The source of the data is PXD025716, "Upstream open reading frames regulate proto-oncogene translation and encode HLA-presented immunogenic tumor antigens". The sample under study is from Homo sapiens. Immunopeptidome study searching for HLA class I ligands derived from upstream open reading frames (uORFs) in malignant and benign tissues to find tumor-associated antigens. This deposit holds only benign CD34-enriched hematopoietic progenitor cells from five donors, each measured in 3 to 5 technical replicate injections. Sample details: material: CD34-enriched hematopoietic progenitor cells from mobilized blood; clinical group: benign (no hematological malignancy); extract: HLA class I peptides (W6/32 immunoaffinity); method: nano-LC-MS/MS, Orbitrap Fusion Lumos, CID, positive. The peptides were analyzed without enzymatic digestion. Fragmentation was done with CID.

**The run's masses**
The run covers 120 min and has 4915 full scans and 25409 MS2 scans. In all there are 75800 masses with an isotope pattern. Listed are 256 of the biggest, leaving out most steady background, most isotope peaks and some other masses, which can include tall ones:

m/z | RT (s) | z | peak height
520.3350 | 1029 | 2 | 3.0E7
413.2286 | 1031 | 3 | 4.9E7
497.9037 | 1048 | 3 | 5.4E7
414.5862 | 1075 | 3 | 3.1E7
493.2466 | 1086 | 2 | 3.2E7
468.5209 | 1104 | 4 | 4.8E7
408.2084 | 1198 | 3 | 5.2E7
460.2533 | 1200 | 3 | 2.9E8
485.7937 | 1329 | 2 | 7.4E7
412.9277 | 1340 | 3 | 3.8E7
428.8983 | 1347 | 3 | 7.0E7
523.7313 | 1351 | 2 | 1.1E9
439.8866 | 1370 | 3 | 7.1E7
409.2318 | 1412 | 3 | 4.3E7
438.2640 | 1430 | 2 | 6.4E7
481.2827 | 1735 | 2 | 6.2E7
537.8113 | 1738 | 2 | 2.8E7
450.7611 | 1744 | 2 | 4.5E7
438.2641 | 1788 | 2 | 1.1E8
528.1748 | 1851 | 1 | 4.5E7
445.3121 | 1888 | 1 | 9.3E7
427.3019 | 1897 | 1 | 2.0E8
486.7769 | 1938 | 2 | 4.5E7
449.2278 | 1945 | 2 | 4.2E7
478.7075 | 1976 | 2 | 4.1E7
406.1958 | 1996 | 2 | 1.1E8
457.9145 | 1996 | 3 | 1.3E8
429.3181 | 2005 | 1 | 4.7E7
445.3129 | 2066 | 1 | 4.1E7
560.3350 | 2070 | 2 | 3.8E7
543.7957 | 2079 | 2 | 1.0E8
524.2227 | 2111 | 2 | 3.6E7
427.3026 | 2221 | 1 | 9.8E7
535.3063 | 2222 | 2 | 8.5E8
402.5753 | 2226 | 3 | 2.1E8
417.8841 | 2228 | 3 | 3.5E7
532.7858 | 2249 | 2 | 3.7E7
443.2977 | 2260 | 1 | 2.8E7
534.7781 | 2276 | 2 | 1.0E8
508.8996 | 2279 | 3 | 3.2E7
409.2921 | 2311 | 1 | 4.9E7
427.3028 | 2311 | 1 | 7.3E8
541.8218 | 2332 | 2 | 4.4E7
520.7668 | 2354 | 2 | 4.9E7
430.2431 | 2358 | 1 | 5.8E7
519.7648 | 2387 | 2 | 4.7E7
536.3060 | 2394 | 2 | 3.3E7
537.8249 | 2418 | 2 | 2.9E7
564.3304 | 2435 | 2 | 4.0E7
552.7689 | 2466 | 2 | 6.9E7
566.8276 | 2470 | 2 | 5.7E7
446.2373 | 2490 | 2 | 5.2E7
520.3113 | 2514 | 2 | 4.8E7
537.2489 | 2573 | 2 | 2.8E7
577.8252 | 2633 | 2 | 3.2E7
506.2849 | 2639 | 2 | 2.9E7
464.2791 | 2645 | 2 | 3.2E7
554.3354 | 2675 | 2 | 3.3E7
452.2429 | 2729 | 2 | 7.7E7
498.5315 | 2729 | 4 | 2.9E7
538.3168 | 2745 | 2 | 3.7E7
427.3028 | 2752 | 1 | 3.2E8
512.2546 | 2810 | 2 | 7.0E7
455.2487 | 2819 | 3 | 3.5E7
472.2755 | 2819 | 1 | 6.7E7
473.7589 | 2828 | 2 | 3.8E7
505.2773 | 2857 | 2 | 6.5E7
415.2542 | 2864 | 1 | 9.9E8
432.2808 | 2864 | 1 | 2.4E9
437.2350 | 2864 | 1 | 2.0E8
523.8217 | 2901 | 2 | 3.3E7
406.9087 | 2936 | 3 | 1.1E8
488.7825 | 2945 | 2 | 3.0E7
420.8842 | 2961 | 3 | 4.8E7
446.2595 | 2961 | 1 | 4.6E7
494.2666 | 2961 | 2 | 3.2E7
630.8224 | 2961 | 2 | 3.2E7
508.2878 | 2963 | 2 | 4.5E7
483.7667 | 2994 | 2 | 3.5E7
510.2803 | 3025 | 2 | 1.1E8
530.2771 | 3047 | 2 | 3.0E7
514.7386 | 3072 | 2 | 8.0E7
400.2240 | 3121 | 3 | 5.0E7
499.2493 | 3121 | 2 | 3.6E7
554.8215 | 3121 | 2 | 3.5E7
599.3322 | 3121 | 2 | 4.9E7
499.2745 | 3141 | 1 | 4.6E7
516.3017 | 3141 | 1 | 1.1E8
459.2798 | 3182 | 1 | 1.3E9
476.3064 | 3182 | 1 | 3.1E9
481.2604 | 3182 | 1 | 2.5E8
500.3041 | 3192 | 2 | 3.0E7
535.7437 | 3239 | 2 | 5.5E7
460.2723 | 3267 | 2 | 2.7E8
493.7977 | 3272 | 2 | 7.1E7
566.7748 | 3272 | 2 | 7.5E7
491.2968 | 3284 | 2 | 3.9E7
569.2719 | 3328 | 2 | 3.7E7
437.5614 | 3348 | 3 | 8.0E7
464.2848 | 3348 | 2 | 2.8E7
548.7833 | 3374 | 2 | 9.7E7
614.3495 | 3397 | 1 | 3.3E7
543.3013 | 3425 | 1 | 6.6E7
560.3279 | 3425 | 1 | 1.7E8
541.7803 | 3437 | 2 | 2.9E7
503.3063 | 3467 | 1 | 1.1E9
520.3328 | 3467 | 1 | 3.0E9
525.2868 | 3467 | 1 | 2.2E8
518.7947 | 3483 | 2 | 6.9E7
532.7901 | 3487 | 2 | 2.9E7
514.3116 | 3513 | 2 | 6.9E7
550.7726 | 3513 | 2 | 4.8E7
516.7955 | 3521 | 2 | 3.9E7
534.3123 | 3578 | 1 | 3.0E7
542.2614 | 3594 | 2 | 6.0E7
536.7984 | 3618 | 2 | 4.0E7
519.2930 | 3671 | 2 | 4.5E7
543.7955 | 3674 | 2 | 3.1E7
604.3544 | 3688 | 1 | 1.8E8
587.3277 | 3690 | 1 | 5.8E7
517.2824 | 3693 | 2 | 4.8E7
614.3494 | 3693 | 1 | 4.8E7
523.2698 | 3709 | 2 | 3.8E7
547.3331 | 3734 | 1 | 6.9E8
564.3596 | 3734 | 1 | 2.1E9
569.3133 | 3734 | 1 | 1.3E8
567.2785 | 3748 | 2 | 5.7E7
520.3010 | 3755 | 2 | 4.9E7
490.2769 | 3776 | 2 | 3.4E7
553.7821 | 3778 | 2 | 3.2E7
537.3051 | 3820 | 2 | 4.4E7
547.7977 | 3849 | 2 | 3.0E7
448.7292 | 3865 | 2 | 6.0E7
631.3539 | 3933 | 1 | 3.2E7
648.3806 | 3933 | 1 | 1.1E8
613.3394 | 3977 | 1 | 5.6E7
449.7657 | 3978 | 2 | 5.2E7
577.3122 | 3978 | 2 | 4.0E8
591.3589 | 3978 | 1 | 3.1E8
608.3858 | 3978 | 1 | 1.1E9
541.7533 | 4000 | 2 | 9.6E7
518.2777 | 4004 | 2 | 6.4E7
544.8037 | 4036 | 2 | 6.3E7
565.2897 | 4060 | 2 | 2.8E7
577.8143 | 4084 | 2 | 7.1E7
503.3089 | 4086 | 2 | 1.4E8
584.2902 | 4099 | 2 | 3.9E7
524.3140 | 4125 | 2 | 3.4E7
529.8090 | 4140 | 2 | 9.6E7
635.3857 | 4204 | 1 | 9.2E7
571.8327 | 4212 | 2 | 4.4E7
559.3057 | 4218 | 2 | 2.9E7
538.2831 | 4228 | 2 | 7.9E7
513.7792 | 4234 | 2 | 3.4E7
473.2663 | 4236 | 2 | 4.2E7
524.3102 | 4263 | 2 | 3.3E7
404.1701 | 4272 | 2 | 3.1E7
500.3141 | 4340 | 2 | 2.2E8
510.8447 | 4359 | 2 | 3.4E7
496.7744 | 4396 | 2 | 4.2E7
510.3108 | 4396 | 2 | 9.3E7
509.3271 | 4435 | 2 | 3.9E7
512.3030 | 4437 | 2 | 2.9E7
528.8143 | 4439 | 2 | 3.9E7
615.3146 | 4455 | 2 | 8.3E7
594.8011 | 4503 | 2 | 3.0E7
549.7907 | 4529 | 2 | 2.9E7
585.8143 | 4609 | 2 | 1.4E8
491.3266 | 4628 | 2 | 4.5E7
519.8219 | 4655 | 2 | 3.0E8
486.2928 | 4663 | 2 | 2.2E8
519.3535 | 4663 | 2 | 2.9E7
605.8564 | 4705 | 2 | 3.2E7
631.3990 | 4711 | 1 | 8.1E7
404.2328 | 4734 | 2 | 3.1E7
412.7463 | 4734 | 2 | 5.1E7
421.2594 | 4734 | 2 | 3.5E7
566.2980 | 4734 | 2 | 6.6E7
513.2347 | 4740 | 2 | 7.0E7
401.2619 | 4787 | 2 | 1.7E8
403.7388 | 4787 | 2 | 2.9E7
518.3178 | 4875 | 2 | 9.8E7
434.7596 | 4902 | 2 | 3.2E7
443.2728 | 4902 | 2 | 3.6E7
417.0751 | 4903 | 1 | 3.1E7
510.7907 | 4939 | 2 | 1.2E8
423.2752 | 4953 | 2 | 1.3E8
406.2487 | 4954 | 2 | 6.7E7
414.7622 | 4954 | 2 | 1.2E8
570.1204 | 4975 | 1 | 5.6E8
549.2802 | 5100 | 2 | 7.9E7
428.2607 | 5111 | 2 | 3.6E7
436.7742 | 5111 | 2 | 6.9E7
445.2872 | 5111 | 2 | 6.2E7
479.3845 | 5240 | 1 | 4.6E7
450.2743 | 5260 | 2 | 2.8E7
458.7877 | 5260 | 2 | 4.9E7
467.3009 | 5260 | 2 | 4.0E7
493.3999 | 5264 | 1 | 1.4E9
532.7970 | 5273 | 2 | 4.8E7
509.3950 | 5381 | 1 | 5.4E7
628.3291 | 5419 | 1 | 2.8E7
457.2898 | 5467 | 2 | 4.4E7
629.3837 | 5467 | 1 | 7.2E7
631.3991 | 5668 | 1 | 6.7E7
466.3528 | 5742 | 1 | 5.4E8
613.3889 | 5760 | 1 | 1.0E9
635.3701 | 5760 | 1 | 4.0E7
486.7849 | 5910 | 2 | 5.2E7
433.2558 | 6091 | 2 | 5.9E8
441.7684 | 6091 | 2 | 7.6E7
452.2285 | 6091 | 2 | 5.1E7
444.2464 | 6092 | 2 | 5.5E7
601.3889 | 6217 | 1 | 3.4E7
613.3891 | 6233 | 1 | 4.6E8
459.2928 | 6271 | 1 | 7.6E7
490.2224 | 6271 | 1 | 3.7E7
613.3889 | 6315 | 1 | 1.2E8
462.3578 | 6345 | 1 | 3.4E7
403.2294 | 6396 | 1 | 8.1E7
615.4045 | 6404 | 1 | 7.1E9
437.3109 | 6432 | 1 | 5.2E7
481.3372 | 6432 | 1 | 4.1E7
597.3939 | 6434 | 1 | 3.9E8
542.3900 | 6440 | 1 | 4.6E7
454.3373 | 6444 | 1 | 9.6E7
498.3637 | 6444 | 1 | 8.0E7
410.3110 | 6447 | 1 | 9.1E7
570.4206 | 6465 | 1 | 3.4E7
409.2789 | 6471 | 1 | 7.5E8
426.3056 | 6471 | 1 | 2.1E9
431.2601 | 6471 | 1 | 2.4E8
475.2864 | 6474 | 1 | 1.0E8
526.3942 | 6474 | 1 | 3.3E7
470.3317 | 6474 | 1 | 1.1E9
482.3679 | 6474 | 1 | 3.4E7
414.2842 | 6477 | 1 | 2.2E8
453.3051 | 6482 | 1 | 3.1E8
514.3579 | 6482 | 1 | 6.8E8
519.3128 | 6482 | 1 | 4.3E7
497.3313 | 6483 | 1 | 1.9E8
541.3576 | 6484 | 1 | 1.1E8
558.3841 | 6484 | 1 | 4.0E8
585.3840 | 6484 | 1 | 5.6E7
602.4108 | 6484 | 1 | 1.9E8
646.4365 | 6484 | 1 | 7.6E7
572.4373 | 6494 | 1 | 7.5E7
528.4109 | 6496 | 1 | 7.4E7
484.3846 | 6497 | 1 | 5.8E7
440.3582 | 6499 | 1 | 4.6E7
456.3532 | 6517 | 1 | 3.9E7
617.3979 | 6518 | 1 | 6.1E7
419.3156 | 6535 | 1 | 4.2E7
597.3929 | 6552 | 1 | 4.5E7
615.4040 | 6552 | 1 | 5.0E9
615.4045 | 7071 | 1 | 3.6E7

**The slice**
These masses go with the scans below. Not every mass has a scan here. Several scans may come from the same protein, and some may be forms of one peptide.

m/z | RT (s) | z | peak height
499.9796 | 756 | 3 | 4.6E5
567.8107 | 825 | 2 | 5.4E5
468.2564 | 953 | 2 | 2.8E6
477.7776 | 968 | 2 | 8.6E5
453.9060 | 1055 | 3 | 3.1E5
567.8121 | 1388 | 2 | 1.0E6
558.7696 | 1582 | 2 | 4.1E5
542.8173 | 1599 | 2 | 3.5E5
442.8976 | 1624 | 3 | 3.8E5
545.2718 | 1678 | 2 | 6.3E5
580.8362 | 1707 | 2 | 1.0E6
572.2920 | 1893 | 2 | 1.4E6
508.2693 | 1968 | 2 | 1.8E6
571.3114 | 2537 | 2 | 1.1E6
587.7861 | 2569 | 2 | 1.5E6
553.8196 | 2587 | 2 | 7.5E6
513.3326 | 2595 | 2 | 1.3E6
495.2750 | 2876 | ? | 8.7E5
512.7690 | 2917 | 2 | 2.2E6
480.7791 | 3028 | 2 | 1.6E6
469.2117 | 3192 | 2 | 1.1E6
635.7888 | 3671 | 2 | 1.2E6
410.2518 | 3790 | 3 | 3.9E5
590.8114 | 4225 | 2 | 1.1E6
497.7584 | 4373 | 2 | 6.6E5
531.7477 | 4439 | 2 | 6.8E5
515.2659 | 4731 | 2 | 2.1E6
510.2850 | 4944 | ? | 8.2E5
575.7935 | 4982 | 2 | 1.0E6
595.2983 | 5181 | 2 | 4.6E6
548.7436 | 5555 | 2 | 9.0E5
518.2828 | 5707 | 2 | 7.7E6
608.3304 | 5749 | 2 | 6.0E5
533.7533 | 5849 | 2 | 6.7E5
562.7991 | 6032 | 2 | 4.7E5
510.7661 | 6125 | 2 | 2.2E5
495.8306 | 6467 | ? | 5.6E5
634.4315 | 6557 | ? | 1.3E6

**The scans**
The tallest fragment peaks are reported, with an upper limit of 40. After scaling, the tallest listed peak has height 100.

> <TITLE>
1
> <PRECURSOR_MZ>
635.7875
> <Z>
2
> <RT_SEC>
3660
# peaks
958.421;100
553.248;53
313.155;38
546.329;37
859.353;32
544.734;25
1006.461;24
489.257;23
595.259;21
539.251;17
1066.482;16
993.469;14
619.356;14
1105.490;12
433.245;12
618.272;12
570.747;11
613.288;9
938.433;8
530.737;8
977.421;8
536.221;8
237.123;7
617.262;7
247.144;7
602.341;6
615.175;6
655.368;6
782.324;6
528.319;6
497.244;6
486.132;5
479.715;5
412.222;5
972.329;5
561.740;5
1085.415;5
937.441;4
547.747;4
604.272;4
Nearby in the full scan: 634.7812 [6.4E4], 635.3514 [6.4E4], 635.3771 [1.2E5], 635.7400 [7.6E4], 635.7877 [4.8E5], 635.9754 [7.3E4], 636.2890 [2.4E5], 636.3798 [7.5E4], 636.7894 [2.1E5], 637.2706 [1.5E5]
Fragment assignments:
- 313.155: y2 +FF
- 412.222: y3 +V
- 993.469: y8
- 859.353: b7
- 958.421: b8 +V
- 479.715: b8(2+)
- 1105.490: b9 +F
- 553.248: b9(2+)
- 544.734: b9-NH3(2+)
- 247.144: int(VF)
Call: NYNQHAMVFF
Confidence: 0.90
From: Neutrophil gelatinase-associated lipocalin (LCN2, P80188)

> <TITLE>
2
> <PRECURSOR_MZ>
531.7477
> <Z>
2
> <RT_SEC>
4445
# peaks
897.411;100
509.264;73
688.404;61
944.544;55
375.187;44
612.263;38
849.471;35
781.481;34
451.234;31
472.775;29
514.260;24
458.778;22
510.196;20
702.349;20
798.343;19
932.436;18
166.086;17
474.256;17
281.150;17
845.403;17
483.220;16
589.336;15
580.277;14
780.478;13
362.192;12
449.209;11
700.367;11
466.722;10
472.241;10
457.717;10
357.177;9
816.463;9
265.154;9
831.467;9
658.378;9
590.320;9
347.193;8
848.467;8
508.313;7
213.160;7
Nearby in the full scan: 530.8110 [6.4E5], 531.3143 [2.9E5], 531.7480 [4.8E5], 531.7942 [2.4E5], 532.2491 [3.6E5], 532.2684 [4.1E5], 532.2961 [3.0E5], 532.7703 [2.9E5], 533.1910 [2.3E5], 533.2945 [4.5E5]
Fragment assignments:
- 166.086: y1 +F
- 265.154: y2 +V
- 451.234: y3 +W
- 580.277: y4 +E
- 483.220: b5
- 612.263: b6 +E
- 798.343: b7 +W
- 897.411: b8 +V
Call: AEGPQEWVF
Confidence: 0.99
From: Insulin-degrading enzyme (IDE, P14735)

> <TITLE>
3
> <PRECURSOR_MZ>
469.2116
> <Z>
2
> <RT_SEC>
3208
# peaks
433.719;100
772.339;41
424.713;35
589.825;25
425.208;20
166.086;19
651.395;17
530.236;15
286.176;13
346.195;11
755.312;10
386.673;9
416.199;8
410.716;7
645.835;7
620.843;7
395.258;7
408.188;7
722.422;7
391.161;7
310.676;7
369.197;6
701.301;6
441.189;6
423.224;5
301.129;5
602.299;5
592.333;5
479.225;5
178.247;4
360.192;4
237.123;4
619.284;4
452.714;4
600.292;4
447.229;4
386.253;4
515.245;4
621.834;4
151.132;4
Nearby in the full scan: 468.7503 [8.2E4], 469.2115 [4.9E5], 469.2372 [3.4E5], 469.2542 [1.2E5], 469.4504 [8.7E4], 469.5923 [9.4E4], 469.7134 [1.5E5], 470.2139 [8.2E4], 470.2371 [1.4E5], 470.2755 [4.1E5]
Fragment assignments:
- 166.086: y1 +F
- 237.123: y2 +A
- 408.188: y4 +GN
- 479.225: y5 +A
- 301.129: b2 +NW
- 530.236: b5 +SAA
- 701.301: b7 +GN
- 772.339: b8 +A
- 391.161: y4-NH3
- 619.284: y7-H2O
- 441.189: b4-H2O
- 755.312: b8-NH3
Call: NWSAAGNAF
Confidence: 0.99
From: Alpha-soluble NSF attachment protein (NAPA, P54920) (or a close relative)

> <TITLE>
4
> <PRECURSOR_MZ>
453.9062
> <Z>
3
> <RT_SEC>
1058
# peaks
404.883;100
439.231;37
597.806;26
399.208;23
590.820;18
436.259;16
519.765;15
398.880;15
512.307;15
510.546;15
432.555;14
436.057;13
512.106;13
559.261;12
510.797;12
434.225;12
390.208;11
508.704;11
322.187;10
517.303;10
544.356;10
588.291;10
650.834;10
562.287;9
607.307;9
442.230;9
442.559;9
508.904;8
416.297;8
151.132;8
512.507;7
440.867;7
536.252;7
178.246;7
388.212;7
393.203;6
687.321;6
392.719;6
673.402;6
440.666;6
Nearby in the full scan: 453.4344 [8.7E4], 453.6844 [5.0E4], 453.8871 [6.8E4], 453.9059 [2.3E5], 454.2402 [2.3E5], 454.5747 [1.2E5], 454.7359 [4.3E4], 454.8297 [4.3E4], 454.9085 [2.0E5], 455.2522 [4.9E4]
Fragment assignments:
- 322.187: y2 +RF
- 588.291: y4 +HE
- 519.765: b8(2+)
- 597.806: b9(2+) +R
Call: RRNTPFHERF
Confidence: 0.75
Alternative assignments: SRWEQEQIRK - 0.10; anything else - 0.15
Different peptides fit this precursor.
From: Vitamin K-dependent gamma-carboxylase (GGCX, P38435), if the peptide is right

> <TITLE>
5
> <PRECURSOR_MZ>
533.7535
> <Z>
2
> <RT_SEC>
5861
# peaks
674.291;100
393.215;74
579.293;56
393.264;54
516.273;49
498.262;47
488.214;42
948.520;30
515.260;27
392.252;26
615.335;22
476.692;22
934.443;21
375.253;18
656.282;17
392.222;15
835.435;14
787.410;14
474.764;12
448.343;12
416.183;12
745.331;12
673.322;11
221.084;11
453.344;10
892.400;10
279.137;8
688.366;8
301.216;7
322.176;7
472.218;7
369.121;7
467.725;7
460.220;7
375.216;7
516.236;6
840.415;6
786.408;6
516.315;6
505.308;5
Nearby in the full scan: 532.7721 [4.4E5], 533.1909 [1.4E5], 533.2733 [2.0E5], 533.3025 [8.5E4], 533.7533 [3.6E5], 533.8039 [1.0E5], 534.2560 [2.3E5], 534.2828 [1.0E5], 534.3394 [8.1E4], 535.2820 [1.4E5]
Fragment assignments:
- 322.176: y3 +FGV
- 393.215: y4 +A
- 579.293: y5 +W
- 488.214: b4
- 674.291: b5 +W
- 745.331: b6 +A
- 892.400: b7 +F
- 656.282: b5-H2O
- 460.220: a4
Call: SVDWWAFGV
Confidence: 0.99
From: Protein kinase C beta type (PRKCB, P05771)
Another precursor seems to contribute: ALMDEILM[Oxidation]L (2+), giving y2 279.137, y3 392.222, y4 505.308, b6 673.322, b7 786.408

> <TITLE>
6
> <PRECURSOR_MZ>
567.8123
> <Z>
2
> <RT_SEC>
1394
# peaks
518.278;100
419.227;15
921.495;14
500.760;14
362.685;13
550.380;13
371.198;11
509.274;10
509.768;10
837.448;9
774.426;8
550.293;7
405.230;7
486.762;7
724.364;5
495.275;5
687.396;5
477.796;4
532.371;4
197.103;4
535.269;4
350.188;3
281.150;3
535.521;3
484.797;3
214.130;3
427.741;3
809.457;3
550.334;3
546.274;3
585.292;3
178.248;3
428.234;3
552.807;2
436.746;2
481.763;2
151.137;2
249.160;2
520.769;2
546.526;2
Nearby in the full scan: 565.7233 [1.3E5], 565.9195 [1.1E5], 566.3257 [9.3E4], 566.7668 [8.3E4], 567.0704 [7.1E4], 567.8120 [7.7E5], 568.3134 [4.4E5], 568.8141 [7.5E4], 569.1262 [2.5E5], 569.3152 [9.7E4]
Fragment assignments:
- 281.150: y2 +YV
- 550.334: y4 +RI
- 687.396: y5 +H
- 774.426: y6 +S
- 921.495: y7 +F
- 214.130: b2 +GR
- 585.292: b5 +FSH
- 371.198: b6(2+) +R
- 427.741: b7(2+) +I
- 509.274: b8(2+) +Y
- 197.103: b2-NH3
- 724.364: b6-NH3
- 362.685: b6-NH3(2+)
- 837.448: b7-NH3
- 419.227: b7-NH3(2+)
- 500.760: b8-NH3(2+)
Call: GRFSHRIYV
Confidence: 0.99
From: Dolichyl-diphosphooligosaccharide--protein glycosyltransferase subunit STT3A (STT3A, P46977)

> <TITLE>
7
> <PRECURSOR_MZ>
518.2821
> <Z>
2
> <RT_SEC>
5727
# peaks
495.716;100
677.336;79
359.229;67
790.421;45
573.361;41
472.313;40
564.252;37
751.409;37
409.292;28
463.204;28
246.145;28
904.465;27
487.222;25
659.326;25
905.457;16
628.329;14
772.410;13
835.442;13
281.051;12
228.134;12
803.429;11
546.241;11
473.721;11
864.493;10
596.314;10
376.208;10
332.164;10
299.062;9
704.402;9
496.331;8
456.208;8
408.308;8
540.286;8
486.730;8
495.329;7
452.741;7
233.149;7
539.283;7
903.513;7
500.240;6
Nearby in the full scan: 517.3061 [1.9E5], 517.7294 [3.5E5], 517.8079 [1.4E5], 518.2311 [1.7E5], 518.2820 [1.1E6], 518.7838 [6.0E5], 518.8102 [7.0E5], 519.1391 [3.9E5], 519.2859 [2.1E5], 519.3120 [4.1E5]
Fragment assignments:
- 246.145: y2 +NL
- 359.229: y3 +I
- 472.313: y4 +I
- 573.361: y5 +T
- 704.402: y6 +M
- 835.442: y7 +M
- 332.164: b3 +SLM
- 463.204: b4 +M
- 564.252: b5 +T
- 677.336: b6 +I
- 790.421: b7 +I
- 904.465: b8 +N
- 228.134: y2-H2O
- 546.241: b5-H2O
- 659.326: b6-H2O
- 772.410: b7-H2O
Call: SLMMTIINL
Confidence: 0.99
From: DNA topoisomerase 2-alpha (TOP2A, P11388)

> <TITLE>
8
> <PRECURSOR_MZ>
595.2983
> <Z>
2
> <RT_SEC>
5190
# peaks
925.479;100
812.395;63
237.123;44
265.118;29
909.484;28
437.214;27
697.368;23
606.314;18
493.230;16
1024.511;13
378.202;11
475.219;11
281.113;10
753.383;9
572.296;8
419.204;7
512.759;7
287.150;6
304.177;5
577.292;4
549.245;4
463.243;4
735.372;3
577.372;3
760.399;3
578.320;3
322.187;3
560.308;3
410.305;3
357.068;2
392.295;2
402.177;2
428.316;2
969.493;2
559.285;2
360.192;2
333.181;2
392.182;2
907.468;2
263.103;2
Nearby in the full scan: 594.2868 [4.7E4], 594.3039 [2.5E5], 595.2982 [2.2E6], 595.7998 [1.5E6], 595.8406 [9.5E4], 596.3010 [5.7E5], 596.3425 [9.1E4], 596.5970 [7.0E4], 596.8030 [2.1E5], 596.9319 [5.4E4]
Fragment assignments:
- 281.113: y2 +DF
- 437.214: y3 +R
- 697.368: y5 +IF
- 812.395: y6 +D
- 925.479: y7 +L
- 463.243: y7(2+)
- 265.118: b2 +TY
- 378.202: b3 +L
- 493.230: b4 +D
- 606.314: b5 +I
- 753.383: b6 +F
- 909.484: b7 +R
- 1024.511: b8 +D
- 512.759: b8(2+)
- 263.103: y2-H2O
- 419.204: y3-H2O
- 907.468: y7-H2O
- 360.192: b3-H2O
- 475.219: b4-H2O
- 735.372: b6-H2O
- 237.123: a2
- 578.320: a5
- 304.177: int(FR)
- 392.182: int(YLD)
Call: TYLDIFRDF
Confidence: 0.99
From: Arf-GAP with coiled-coil, ANK repeat and PH domain-containing protein 1 (ACAP1, Q15027)

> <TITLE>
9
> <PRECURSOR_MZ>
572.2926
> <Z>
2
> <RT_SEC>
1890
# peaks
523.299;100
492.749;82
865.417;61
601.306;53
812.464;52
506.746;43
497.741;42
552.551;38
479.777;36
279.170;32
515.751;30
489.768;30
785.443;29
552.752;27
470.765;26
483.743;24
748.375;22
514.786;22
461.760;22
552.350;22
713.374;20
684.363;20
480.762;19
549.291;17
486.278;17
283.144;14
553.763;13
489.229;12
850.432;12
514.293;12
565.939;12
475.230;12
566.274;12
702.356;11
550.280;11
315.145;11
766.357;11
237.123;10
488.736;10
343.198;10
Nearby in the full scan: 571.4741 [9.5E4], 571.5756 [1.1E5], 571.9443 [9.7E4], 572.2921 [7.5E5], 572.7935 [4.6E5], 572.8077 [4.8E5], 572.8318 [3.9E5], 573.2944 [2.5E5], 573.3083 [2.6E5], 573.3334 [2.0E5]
Fragment assignments:
- 279.170: y2 +FL
- 486.278: b4
- 601.306: b5 +D
- 702.356: b6 +T
- 865.417: b7 +Y
- 506.746: b8(2+) +F
- 497.741: b8-H2O(2+)
Call: SRNKDTYFL
Confidence: 0.99
From: Nuclear protein localization protein 4 homolog (NPLOC4, Q8TAT6)

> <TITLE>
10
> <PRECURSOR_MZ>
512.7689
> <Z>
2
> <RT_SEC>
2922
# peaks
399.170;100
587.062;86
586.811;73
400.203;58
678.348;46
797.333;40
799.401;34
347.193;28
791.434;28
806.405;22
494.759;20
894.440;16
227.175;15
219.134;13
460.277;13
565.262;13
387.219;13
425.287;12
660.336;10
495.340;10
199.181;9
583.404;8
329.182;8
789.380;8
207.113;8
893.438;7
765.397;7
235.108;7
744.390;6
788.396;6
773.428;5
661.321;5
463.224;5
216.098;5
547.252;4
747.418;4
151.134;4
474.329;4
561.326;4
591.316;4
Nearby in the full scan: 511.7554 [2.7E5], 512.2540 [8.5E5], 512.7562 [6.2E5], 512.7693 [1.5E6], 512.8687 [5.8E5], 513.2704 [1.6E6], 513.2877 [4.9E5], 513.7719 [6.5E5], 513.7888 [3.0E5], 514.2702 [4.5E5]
Fragment assignments:
- 219.134: y2 +SI
- 347.193: y3 +Q
- 460.277: y4 +I
- 561.326: y5 +T
- 565.262: b5
- 678.348: b6 +I
- 806.405: b7 +Q
- 893.438: b8 +S
- 329.182: y3-H2O
- 744.390: y7-H2O
- 547.252: b5-H2O
- 660.336: b6-H2O
- 661.321: b6-NH3
- 788.396: b7-H2O
- 789.380: b7-NH3
Call: VYSNTIQSI
Confidence: 0.85
Alternative assignments: VYSNTIQSL - 0.10
Leucine and isoleucine cannot be told apart here.
From: Guanine nucleotide-binding protein G(i) subunit alpha-3 (GNAI3, P08754) (or a close relative)

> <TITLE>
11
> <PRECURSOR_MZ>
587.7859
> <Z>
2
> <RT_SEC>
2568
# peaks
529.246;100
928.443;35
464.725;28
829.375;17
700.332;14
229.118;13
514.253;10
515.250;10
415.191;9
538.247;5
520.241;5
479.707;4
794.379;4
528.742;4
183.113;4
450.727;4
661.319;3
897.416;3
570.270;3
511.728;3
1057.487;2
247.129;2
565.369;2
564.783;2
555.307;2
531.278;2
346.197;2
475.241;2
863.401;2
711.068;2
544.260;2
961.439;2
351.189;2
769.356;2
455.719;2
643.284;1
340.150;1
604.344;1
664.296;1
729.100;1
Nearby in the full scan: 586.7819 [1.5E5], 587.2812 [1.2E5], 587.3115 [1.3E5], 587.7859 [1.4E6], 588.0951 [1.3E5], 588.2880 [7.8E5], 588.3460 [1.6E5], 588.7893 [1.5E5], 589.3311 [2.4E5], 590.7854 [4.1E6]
Fragment assignments:
- 247.129: y2 +EV
- 346.197: y3 +V
- 475.241: y4 +E
- 661.319: y5 +W
- 961.439: y7 +HY
- 351.189: b3 +GRH
- 514.253: b4 +Y
- 700.332: b5 +W
- 829.375: b6 +E
- 415.191: b6(2+)
- 928.443: b7 +V
- 464.725: b7(2+)
- 1057.487: b8 +E
- 529.246: b8(2+)
- 229.118: y2-H2O
- 455.719: b7-H2O(2+)
- 520.241: b8-H2O(2+)
Call: GRHYWEVEV
Confidence: 0.99
From: Zinc finger protein RFP (TRIM27, P14373) (or a close relative)

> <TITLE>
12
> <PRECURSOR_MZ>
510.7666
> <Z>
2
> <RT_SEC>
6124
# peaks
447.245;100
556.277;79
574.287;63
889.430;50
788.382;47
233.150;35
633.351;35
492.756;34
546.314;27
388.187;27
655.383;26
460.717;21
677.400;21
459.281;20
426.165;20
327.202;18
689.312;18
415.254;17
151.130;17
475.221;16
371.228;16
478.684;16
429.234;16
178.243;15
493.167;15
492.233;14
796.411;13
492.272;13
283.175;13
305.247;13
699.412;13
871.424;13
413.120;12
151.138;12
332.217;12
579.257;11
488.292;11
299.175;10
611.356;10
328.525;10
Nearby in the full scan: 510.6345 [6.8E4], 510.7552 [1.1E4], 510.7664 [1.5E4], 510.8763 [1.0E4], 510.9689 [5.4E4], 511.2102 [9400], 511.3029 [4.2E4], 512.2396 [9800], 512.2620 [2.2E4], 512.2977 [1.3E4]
Fragment assignments:
- 233.150: y2 +TL
- 332.217: y3 +V
- 447.245: y4 +D
- 546.314: y5 +V
- 633.351: y6 +S
- 796.411: y7 +Y
- 388.187: b3 +[Gln->pyro-Glu]-QLY
- 475.221: b4 +S
- 574.287: b5 +V
- 689.312: b6 +D
- 788.382: b7 +V
- 889.430: b8 +T
- 429.234: y4-H2O
- 556.277: b5-H2O
- 871.424: b8-H2O
Call: [Gln->pyro-Glu]-QLYSVDVTL
Confidence: 0.99
From: Zinc finger protein RFP (TRIM27, P14373)

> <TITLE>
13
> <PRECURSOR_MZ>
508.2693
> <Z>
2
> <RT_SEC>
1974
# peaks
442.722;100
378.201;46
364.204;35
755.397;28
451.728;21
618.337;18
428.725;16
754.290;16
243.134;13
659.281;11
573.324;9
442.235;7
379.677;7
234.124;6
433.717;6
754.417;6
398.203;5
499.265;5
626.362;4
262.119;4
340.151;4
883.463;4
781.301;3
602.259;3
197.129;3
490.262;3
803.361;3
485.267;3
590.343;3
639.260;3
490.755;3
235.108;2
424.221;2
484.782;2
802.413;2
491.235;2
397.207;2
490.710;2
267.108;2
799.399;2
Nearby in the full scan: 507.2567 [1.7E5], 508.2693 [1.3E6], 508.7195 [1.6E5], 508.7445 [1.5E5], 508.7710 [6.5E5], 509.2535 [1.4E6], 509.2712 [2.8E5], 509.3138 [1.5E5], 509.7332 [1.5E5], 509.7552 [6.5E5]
Fragment assignments:
- 398.203: y3 +HEL
- 802.413: y7
- 618.337: b6
- 755.397: b7 +H
- 378.201: b7(2+)
- 442.722: b8(2+) +E
- 243.134: y2-H2O
- 433.717: b8-H2O(2+)
- 590.343: a6
- 499.265: p-H2O(2+)
- 235.108: int(SF)
- 267.108: int(HE)
Call: GRLGSFHEL
Confidence: 0.99
From: Serine/threonine-protein phosphatase 6 regulatory subunit 3 (PPP6R3, Q5H9R7)

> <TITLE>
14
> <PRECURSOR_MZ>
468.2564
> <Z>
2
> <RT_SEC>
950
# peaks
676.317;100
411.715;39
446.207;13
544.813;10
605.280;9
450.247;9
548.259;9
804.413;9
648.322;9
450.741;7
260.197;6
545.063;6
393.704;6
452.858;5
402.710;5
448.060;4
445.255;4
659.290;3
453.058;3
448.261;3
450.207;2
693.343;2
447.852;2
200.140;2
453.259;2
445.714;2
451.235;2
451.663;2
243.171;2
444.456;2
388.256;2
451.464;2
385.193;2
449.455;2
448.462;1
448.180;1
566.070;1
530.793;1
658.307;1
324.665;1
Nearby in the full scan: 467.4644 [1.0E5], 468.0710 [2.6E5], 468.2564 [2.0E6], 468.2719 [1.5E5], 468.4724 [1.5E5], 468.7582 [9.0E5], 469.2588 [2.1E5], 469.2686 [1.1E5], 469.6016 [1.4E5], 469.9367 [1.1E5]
Fragment assignments:
- 260.197: y2 +KL
- 388.256: y4 +GA
- 385.193: b4
- 548.259: b5 +Y
- 605.280: b6 +G
- 676.317: b7 +A
- 804.413: b8 +K
- 402.710: b8(2+)
- 243.171: y2-NH3
- 658.307: b7-H2O
- 659.290: b7-NH3
- 393.704: b8-H2O(2+)
- 648.322: a7
- 200.140: int(AK)
Call: GRNGYGAKL
Confidence: 0.99
From: DNA topoisomerase 2-alpha (TOP2A, P11388) (or a close relative)

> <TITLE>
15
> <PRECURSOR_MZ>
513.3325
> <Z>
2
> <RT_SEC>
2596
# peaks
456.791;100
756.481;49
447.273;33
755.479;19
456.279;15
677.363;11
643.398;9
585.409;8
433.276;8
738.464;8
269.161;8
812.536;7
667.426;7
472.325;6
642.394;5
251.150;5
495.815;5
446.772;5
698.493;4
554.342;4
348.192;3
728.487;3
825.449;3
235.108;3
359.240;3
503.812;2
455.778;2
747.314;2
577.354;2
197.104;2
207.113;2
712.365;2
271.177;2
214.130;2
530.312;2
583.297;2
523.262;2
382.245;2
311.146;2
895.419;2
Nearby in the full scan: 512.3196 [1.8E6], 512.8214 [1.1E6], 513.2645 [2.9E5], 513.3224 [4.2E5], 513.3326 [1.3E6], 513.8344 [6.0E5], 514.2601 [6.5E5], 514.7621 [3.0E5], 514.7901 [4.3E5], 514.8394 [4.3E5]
Fragment assignments:
- 359.240: y3 +ARL
- 472.325: y4 +L
- 585.409: y5 +L
- 698.493: y6 +I
- 812.536: y7 +N
- 214.130: b2 +GR
- 554.342: b5 +NIL
- 667.426: b6 +L
- 738.464: b7 +A
- 271.177: y2-NH3
- 197.104: b2-NH3
- 311.146: b3-NH3
- 269.161: b5-NH3(2+)
Call: GRNILLARL
Confidence: 0.99
From: Non-receptor tyrosine-protein kinase TYK2 (TYK2, P29597)

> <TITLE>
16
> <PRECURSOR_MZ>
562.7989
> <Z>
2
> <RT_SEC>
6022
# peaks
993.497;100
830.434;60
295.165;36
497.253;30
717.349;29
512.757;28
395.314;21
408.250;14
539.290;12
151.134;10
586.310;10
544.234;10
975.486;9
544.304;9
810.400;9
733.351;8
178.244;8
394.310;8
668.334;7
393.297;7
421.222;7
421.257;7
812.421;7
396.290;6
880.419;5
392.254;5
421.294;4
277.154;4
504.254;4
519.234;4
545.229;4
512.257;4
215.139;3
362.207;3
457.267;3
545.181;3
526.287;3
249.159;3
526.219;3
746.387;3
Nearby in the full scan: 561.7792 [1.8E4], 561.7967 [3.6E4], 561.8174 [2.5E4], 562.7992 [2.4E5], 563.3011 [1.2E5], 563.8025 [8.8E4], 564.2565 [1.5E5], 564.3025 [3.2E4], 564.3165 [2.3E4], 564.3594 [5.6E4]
Fragment assignments:
- 295.165: y2 +YL
- 408.250: y3 +L
- 539.290: y4 +M
- 668.334: y5 +E
- 215.139: b2 +TL
- 457.267: b4 +IE
- 586.310: b5 +E
- 717.349: b6 +M
- 830.434: b7 +L
- 993.497: b8 +Y
- 277.154: y2-H2O
- 812.421: b7-H2O
- 975.486: b8-H2O
Call: TLIEEMLYL
Confidence: 0.99
From: E3 ubiquitin-protein ligase UBR2 (UBR2, Q8IWV8)

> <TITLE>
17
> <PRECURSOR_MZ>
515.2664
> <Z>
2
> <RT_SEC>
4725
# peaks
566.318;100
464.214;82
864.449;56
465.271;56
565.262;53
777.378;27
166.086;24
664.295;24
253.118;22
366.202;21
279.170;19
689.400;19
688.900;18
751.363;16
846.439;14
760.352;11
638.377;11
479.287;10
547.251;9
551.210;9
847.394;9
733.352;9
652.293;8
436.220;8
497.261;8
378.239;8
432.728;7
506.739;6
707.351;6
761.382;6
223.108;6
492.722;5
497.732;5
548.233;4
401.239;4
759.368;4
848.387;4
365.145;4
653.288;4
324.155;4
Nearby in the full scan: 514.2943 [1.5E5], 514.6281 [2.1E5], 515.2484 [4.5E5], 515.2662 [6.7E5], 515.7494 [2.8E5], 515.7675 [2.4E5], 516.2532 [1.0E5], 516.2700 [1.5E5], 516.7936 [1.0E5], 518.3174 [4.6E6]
Fragment assignments:
- 166.086: y1 +F
- 279.170: y2 +L
- 378.239: y3 +V
- 465.271: y4 +S
- 566.318: y5 +T
- 365.145: b3 +SYN
- 464.214: b4 +V
- 565.262: b5 +T
- 652.293: b6 +S
- 751.363: b7 +V
- 864.449: b8 +L
- 547.251: b5-H2O
- 548.233: b5-NH3
- 733.352: b7-H2O
- 846.439: b8-H2O
- 223.108: a2
- 436.220: a4
- 401.239: int(TSVL)
Call: SYNVTSVLF
Confidence: 0.99
From: Neutrophil gelatinase-associated lipocalin (LCN2, P80188)
Another precursor seems to contribute: SFDNSLFTV (2+), giving y3 366.202, y4 479.287, b5 551.210, b6 664.295

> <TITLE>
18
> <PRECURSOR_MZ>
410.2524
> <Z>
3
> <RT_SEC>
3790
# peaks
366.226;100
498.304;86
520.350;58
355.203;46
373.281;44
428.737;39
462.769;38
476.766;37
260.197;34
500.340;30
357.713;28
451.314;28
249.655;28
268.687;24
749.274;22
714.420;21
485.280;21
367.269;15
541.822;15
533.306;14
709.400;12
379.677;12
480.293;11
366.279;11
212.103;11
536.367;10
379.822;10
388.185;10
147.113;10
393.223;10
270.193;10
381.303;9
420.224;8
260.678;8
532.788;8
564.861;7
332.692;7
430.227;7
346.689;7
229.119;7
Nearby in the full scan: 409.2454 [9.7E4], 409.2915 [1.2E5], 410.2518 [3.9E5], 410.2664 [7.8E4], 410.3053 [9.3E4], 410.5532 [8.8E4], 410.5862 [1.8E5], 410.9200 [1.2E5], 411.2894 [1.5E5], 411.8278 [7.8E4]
Fragment assignments:
- 147.113: y1 +K
- 260.197: y2 +L
- 373.281: y3 +L
- 520.350: y4 +F
- 260.678: y4(2+)
- 366.226: y6(2+) +PN
- 270.193: b2 +LR
- 498.304: b4 +LD
- 249.655: b4(2+)
- 709.400: b6 +PN
- 355.203: b6(2+)
- 428.737: b7(2+) +F
- 485.280: b8(2+) +L
- 541.822: b9(2+) +L
- 714.420: y6-NH3
- 357.713: y6-NH3(2+)
- 480.293: b4-H2O
- 346.689: b6-NH3(2+)
- 420.224: b7-NH3(2+)
- 476.766: b8-NH3(2+)
- 533.306: b9-NH3(2+)
- 212.103: int(PN)
- 229.119: int(LD)
Call: LRLDPNFLLK
Confidence: 0.99
From: Fanconi anemia group D2 protein (FANCD2, Q9BXW9)

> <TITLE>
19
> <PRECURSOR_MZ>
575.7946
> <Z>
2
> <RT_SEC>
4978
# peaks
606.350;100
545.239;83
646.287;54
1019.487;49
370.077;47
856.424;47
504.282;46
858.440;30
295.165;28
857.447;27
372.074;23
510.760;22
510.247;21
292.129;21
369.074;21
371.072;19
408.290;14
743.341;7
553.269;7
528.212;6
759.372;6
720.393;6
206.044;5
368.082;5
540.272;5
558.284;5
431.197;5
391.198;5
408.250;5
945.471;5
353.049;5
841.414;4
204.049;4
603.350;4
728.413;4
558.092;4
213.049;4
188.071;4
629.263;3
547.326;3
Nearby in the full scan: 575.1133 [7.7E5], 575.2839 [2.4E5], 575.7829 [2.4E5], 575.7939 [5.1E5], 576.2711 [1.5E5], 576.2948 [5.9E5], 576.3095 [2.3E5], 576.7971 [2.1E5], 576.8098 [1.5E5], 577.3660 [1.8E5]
Fragment assignments:
- 295.165: y2 +YL
- 408.250: y3 +L
- 606.350: y5 +PT
- 720.393: y6 +N
- 431.197: b4
- 545.239: b5 +N
- 743.341: b7 +PT
- 856.424: b8 +L
- 1019.487: b9 +Y
- 528.212: b5-NH3
Call: ALMDNPTLYL
Confidence: 0.99
From: Transcription initiation factor TFIID subunit 6 (TAF6, P49848)
Another precursor seems to contribute: NEATMVLVSW (2+), giving y2 292.129, y3 391.198, y4 504.282, y5 603.350, b6 646.287, b7 759.372, b8 858.440, b9 945.471

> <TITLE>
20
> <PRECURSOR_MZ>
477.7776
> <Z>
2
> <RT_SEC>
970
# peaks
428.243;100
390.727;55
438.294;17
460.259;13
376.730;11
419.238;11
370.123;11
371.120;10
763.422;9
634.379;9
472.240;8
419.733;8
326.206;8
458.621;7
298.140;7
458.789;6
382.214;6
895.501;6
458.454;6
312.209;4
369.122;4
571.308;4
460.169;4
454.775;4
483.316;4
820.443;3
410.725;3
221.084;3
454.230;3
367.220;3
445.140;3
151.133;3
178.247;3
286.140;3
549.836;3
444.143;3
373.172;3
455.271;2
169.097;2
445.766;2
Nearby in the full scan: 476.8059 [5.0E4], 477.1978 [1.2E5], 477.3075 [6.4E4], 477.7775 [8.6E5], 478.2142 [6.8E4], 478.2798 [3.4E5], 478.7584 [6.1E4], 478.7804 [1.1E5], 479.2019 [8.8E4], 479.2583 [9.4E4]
Fragment assignments:
- 472.240: y5
- 571.308: y6 +V
- 483.316: b4
- 326.206: b6(2+) +PA
- 390.727: b7(2+) +E
- 419.238: b8(2+) +G
- 286.140: y3-H2O
- 454.230: y5-H2O
- 367.220: b3-NH3
- 634.379: b6-NH3
- 763.422: b7-NH3
- 382.214: b7-NH3(2+)
- 820.443: b8-NH3
- 410.725: b8-NH3(2+)
- 298.140: int(PAE)
Call: RRAVPAEGV
Confidence: 0.99
From: Mannosyl-oligosaccharide glucosidase (MOGS, Q13724)

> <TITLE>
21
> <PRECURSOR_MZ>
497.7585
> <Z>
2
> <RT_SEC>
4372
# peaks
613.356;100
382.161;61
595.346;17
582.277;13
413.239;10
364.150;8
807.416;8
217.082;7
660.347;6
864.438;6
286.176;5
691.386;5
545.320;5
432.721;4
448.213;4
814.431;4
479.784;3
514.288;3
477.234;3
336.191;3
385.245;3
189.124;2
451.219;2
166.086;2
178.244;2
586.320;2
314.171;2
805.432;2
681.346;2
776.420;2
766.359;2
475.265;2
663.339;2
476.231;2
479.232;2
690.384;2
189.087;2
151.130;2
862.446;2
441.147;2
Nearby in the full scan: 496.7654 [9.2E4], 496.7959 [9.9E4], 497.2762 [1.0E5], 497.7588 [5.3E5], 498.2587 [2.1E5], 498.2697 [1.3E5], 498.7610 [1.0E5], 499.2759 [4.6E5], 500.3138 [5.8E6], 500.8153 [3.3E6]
Fragment assignments:
- 166.086: y1 +F
- 382.161: y3 +DT
- 582.277: y5 +SI
- 681.346: y6 +V
- 314.171: b3 +AEI
- 413.239: b4 +V
- 613.356: b6 +SI
- 364.150: y3-H2O
- 477.234: y4-H2O
- 663.339: y6-H2O
- 776.420: y7-H2O
- 595.346: b6-H2O
- 286.176: a3
- 385.245: a4
- 189.087: int(DT-CO)
- 217.082: int(DT)
Call: AEIVSIDTF
Confidence: 0.99
From: KICSTOR complex protein kaptin (KPTN, Q9Y664)

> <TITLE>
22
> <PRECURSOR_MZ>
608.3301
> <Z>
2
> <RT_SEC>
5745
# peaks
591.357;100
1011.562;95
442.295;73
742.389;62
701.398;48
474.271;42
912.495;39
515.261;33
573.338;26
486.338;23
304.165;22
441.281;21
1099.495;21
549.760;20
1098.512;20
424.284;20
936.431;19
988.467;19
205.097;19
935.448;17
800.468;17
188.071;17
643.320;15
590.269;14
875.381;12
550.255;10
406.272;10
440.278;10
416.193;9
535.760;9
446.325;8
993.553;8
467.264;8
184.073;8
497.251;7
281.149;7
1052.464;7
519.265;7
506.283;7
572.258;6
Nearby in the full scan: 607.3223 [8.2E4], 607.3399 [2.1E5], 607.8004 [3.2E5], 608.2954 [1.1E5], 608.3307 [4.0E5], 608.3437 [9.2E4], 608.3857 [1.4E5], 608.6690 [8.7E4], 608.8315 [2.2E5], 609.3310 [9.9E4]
Fragment assignments:
- 205.097: y1 +W
- 304.165: y2 +V
- 474.271: y4 +GL
- 573.338: y5 +V
- 701.398: y7 +GA
- 800.468: y8 +V
- 416.193: b4
- 515.261: b5 +V
- 643.320: b7 +GA
- 742.389: b8 +V
- 912.495: b10 +GL
- 1011.562: b11 +V
- 497.251: b5-H2O
- 993.553: b11-H2O
Call: TWGAVGAVGLVW
Confidence: 0.99
From: Cytochrome b-c1 complex subunit 10 (UQCR11, O14957)

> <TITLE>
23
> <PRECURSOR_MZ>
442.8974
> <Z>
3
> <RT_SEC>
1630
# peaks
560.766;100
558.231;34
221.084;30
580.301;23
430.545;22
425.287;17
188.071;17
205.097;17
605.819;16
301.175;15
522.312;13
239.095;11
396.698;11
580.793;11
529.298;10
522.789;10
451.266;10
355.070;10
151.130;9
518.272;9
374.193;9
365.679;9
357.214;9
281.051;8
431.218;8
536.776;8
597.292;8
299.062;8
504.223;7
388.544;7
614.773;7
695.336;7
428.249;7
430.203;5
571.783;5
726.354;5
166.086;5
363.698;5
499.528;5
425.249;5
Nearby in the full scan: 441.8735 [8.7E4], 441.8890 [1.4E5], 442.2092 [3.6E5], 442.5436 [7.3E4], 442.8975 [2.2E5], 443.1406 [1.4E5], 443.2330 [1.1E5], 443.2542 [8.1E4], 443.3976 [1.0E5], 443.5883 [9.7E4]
Fragment assignments:
- 451.266: y3 +LRY
- 695.336: y5 +DE
- 396.698: y6(2+) +P
- 374.193: b6(2+)
- 518.272: b4-NH3
- 365.679: b6-NH3(2+)
- 430.203: b7-NH3(2+)
Call: KRYSPDELRY
Confidence: 0.90
From: PHD finger protein 10 (PHF10, Q8WUB8)

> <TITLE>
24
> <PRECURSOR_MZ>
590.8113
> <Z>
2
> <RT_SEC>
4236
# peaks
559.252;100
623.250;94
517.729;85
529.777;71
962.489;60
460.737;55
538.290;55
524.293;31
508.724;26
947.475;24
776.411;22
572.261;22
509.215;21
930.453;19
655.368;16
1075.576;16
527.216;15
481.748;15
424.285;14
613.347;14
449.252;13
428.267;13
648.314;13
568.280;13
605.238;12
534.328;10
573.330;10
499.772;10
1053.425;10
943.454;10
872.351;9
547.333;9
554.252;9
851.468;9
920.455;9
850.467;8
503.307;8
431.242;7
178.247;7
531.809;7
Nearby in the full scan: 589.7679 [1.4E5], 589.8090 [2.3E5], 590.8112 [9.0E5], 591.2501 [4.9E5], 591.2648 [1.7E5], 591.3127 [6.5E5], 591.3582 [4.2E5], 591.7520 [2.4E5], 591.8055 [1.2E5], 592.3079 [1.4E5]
Fragment assignments:
- 568.280: y4
- 613.347: b5
- 776.411: b6 +Y
- 962.489: b7 +W
- 481.748: b7(2+)
- 1075.576: b8 +L
- 538.290: b8(2+)
- 529.777: b8-NH3(2+)
Call: KLANWYWLS
Confidence: 0.99
From: Fibroleukin (FGL2, Q14314)

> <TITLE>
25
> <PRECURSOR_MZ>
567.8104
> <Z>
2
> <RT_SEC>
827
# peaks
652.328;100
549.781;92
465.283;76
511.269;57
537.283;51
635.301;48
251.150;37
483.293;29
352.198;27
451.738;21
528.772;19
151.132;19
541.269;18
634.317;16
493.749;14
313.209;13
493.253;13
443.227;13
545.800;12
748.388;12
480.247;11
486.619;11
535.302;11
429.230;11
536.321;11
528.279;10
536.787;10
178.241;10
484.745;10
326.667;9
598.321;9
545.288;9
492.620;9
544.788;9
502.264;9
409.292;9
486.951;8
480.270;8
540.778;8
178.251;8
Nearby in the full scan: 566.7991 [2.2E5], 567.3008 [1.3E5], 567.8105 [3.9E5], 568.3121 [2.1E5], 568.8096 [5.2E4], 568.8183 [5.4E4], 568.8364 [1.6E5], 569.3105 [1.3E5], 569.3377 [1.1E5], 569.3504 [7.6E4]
Fragment assignments:
- 483.293: y4
- 598.321: y5 +D
- 313.209: b2 +RR
- 652.328: b5 +SHD
- 326.667: b5(2+)
- 451.738: b7(2+) +LH
- 502.264: b8(2+) +T
- 352.198: y3-H2O
- 465.283: y4-H2O
- 634.317: b5-H2O
- 635.301: b5-NH3
- 748.388: b6-NH3
- 443.227: b7-NH3(2+)
- 493.253: b8-H2O(2+)
- 493.749: b8-NH3(2+)
- 251.150: int(LH)
Call: RRSHDLHTL
Confidence: 0.99
From: Arf-GAP with coiled-coil, ANK repeat and PH domain-containing protein 1 (ACAP1, Q15027)

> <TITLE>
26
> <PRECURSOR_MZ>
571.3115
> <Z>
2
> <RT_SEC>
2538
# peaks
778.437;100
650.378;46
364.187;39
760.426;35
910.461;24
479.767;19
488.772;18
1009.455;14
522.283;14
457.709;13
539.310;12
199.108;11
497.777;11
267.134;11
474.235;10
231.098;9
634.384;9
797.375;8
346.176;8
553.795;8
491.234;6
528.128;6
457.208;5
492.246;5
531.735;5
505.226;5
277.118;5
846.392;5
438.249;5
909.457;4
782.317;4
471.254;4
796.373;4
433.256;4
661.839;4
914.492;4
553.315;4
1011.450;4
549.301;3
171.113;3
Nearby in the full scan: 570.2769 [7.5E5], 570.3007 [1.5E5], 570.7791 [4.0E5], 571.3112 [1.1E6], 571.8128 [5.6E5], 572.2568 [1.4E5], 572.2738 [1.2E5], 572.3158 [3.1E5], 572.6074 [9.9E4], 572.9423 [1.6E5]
Fragment assignments:
- 267.134: y2 +TF
- 364.187: y3 +P
- 492.246: y4 +Q
- 522.283: b4
- 650.378: b5 +K
- 778.437: b6 +Q
- 438.249: b7(2+) +P
- 488.772: b8(2+) +T
- 346.176: y3-H2O
- 474.235: y4-H2O
- 760.426: b6-H2O
- 479.767: b8-H2O(2+)
- 171.113: int(PT-CO)
- 199.108: int(PT)
Call: ARFFKQPTF
Confidence: 0.99
From: Protein kinase C beta type (PRKCB, P05771) (or a close relative)

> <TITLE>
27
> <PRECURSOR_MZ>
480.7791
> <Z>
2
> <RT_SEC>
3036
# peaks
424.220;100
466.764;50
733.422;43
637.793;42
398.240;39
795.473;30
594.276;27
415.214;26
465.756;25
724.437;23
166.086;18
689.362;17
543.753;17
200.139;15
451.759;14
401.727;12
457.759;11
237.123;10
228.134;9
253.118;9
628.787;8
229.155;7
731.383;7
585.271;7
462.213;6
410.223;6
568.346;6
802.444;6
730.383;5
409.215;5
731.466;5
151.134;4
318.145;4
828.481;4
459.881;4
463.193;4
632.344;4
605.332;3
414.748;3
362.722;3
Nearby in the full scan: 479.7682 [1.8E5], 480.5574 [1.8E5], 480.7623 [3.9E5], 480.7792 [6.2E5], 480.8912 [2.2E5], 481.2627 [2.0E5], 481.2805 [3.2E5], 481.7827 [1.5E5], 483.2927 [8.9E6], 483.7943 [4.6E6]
Fragment assignments:
- 166.086: y1 +F
- 237.123: y2 +A
- 605.332: y6
- 733.422: y7 +K
- 228.134: b2 +NI
- 724.437: b7
- 362.722: b7(2+)
- 795.473: b8 +A
- 398.240: b8(2+)
- 200.139: a2
Call: NIKSPALAF
Confidence: 0.98
From: KH domain-containing RNA-binding protein QKI (QKI, Q96PU8)

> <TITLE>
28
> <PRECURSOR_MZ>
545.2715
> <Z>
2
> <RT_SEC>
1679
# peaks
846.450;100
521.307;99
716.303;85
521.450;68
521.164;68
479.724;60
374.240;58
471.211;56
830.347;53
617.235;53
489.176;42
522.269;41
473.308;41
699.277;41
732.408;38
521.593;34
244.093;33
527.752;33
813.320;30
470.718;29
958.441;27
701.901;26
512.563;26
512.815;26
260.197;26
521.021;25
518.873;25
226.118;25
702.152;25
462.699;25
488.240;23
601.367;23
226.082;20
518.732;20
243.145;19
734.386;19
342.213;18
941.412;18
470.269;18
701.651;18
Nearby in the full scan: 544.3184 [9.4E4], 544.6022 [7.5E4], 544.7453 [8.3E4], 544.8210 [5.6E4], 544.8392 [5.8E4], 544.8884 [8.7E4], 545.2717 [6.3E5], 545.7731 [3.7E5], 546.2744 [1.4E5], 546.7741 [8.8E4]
Fragment assignments:
- 260.197: y2 +KI
- 374.240: y3 +N
- 473.308: y4 +V
- 601.367: y5 +Q
- 732.408: y6 +M
- 846.450: y7 +N
- 244.093: b2 +NE
- 489.176: b4 +NM
- 617.235: b5 +Q
- 716.303: b6 +V
- 830.347: b7 +N
- 958.441: b8 +K
- 479.724: b8(2+)
- 226.082: b2-H2O
- 699.277: b6-NH3
- 813.320: b7-NH3
- 941.412: b8-NH3
- 470.718: b8-H2O(2+)
- 471.211: b8-NH3(2+)
- 243.145: int(NK)
- 342.213: int(VNK)
- 470.269: int(QVNK)
Call: NENMQVNKI
Confidence: 0.99
From: DNA topoisomerase 2-alpha (TOP2A, P11388)

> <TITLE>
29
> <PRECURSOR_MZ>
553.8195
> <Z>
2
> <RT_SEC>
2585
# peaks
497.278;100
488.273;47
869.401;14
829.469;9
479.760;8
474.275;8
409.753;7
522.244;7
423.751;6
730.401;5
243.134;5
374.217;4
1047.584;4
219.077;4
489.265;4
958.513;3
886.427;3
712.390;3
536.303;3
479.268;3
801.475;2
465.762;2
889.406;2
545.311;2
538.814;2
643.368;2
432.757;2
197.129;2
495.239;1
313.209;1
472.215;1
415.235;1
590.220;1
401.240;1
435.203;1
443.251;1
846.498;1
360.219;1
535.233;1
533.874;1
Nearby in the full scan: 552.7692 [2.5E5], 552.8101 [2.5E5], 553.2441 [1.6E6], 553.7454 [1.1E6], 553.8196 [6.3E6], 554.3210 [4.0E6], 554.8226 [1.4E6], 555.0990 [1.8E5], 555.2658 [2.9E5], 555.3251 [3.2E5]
Fragment assignments:
- 313.209: b2 +RR
- 374.217: b6(2+)
- 846.498: b7 +V
- 423.751: b7(2+)
- 488.273: b8(2+) +E
- 243.134: y2-H2O
- 443.251: b3-NH3
- 643.368: b5-NH3
- 730.401: b6-NH3
- 829.469: b7-NH3
- 415.235: b7-NH3(2+)
- 958.513: b8-NH3
- 479.268: b8-H2O(2+)
- 479.760: b8-NH3(2+)
- 545.311: p-NH3(2+)
Call: RRFLSSVEL
Confidence: 0.99
From: Refilin-B (RFLNB, Q8N5W9)

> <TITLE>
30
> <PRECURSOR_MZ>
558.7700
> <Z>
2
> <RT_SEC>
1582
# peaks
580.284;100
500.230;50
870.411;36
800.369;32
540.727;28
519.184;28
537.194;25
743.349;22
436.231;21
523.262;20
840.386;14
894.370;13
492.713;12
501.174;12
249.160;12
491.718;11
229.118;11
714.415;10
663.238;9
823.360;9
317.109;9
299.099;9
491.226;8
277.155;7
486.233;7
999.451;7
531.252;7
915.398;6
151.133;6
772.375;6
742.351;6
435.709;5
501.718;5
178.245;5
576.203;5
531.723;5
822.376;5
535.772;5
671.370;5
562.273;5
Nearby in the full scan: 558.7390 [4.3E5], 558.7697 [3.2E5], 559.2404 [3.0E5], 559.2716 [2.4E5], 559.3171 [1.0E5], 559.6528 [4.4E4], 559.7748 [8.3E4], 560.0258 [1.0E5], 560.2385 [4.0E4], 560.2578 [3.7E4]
Fragment assignments:
- 840.386: y7
- 277.155: b2 +YL
- 742.351: b6
- 870.411: b7 +Q
- 435.709: b7(2+)
- 999.451: b8 +E
- 500.230: b8(2+)
- 229.118: y2-H2O
- 822.376: y7-H2O
- 823.360: y7-NH3
- 491.226: b8-H2O(2+)
- 491.718: b8-NH3(2+)
- 249.160: a2
Call: YLQEHAQEV
Confidence: 0.99
From: Pumilio homolog 3 (PUM3, Q15397)
Another precursor seems to contribute: GGSDGYGSGRGF (2+), giving b4 317.109, y4 436.231, y5 523.262, b6 537.194, y6 580.284, y7 743.349, y8 800.369, b10 894.370, y9 915.398

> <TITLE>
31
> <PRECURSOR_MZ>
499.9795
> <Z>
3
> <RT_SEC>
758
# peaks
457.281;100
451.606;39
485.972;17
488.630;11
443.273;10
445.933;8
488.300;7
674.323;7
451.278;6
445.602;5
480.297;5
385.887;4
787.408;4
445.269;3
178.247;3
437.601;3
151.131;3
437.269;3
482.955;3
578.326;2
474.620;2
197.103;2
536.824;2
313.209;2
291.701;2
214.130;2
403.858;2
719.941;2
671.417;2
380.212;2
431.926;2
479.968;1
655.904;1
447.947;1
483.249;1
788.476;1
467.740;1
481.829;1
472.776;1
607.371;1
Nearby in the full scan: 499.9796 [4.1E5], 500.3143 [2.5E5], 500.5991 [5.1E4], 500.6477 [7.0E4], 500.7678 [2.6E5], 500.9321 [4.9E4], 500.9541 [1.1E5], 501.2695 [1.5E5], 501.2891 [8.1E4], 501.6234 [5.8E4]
Fragment assignments:
- 788.476: y6
- 536.824: y8(2+) +RQ
- 671.417: y10(2+) +LR
- 447.947: y10(3+)
- 291.701: b4(2+)
Call: RLRRQPKYPRK
Confidence: 0.90
From: Large ribosomal subunit protein uL23 (RPL23A, P62750)

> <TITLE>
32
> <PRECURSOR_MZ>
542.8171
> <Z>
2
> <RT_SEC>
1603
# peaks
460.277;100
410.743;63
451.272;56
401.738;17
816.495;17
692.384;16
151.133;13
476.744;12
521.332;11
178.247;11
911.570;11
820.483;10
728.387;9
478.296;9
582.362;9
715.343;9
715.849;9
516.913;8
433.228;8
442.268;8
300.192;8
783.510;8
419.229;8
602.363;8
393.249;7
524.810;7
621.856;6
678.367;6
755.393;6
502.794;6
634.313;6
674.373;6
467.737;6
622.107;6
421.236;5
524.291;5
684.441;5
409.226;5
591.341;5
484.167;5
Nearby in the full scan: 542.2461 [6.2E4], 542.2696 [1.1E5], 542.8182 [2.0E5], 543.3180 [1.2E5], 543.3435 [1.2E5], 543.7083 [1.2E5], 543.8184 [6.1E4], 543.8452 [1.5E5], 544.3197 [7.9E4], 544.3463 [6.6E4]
Fragment assignments:
- 393.249: y3 +KVF
- 478.296: y8(2+)
- 692.384: b6
- 820.483: b7 +K
- 410.743: b7(2+)
- 460.277: b8(2+) +V
- 674.373: b6-H2O
- 401.738: b7-H2O(2+)
- 451.272: b8-H2O(2+)
Call: ERVGLHKVF
Confidence: 0.95
From: DNA topoisomerase 2-alpha (TOP2A, P11388)
Another precursor seems to contribute: IRTITVVQR (2+), giving y5 602.363, b6 684.441, b7 783.510, y7 816.495, b8 911.570

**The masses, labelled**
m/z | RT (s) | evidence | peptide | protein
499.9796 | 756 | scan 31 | RLRRQPKYPRK | RPL23A
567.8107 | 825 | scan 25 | RRSHDLHTL | ACAP1
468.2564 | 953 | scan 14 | GRNGYGAKL | TOP2A (or a close relative)
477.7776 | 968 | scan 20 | RRAVPAEGV | MOGS
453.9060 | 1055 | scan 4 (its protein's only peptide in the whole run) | RRNTPFHERF (uncertain) | GGCX, if the peptide is right (rests on one peptide)
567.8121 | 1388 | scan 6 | GRFSHRIYV | STT3A
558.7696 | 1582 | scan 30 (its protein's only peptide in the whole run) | YLQEHAQEV | PUM3 (rests on one peptide)
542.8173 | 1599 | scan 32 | ERVGLHKVF | TOP2A
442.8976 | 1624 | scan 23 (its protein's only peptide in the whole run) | KRYSPDELRY | PHF10 (rests on one peptide)
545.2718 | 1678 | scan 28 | NENMQVNKI | TOP2A
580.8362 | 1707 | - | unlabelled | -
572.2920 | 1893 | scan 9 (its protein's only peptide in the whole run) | SRNKDTYFL | NPLOC4 (rests on one peptide)
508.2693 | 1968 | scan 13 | GRLGSFHEL | PPP6R3
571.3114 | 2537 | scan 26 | ARFFKQPTF | PRKCB (or a close relative)
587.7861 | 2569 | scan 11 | GRHYWEVEV | TRIM27 (or a close relative)
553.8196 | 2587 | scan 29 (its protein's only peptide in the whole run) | RRFLSSVEL | RFLNB (rests on one peptide)
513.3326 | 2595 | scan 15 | GRNILLARL | TYK2
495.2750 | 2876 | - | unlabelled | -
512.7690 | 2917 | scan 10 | VYSNTIQSI | GNAI3 (or a close relative)
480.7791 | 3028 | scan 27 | NIKSPALAF | QKI
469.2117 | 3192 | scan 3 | NWSAAGNAF | NAPA (or a close relative)
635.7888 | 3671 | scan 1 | NYNQHAMVFF | LCN2
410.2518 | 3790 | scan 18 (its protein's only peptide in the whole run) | LRLDPNFLLK | FANCD2 (rests on one peptide)
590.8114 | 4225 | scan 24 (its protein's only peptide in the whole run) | KLANWYWLS | FGL2 (rests on one peptide)
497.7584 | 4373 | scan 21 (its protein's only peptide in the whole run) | AEIVSIDTF | KPTN (rests on one peptide)
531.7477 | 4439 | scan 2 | AEGPQEWVF | IDE
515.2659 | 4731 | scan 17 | SYNVTSVLF | LCN2
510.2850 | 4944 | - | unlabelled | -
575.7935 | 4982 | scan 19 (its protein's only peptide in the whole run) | ALMDNPTLYL | TAF6 (rests on one peptide)
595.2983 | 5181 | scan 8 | TYLDIFRDF | ACAP1
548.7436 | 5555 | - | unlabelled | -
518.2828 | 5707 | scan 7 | SLMMTIINL | TOP2A
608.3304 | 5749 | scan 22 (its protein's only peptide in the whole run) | TWGAVGAVGLVW | UQCR11 (rests on one peptide)
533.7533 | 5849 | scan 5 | SVDWWAFGV | PRKCB
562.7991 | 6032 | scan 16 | TLIEEMLYL | UBR2
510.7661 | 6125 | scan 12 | [Gln->pyro-Glu]-QLYSVDVTL | TRIM27
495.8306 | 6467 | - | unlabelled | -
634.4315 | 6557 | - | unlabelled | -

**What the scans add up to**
- Scans 1 and 17: 2 peptides of Neutrophil gelatinase-associated lipocalin (LCN2, P80188). These scans cover residues 83-91 and 134-143 of its 198 residues.
- Scans 5 and 26: 2 peptides of Protein kinase C beta type (PRKCB, P05771). These scans cover residues 41-49 and 521-529 of its 671 residues. 1 of the peptides could also come from a close relative.
- Scans 7, 14, 28 and 32: 4 peptides of DNA topoisomerase 2-alpha (TOP2A, P11388). These scans cover residues 10-18, 161-169, 763-771 and 981-989 of its 1531 residues. 1 of the peptides could also come from a close relative.
- Scans 8 and 25: 2 peptides of Arf-GAP with coiled-coil, ANK repeat and PH domain-containing protein 1 (ACAP1, Q15027). These scans cover residues 711-719 and 732-740 of its 740 residues.
- Scans 11 and 12: 2 peptides of Zinc finger protein RFP (TRIM27, P14373). These scans cover residues 312-320 and 369-377 of its 513 residues. 1 of the peptides could also come from a close relative.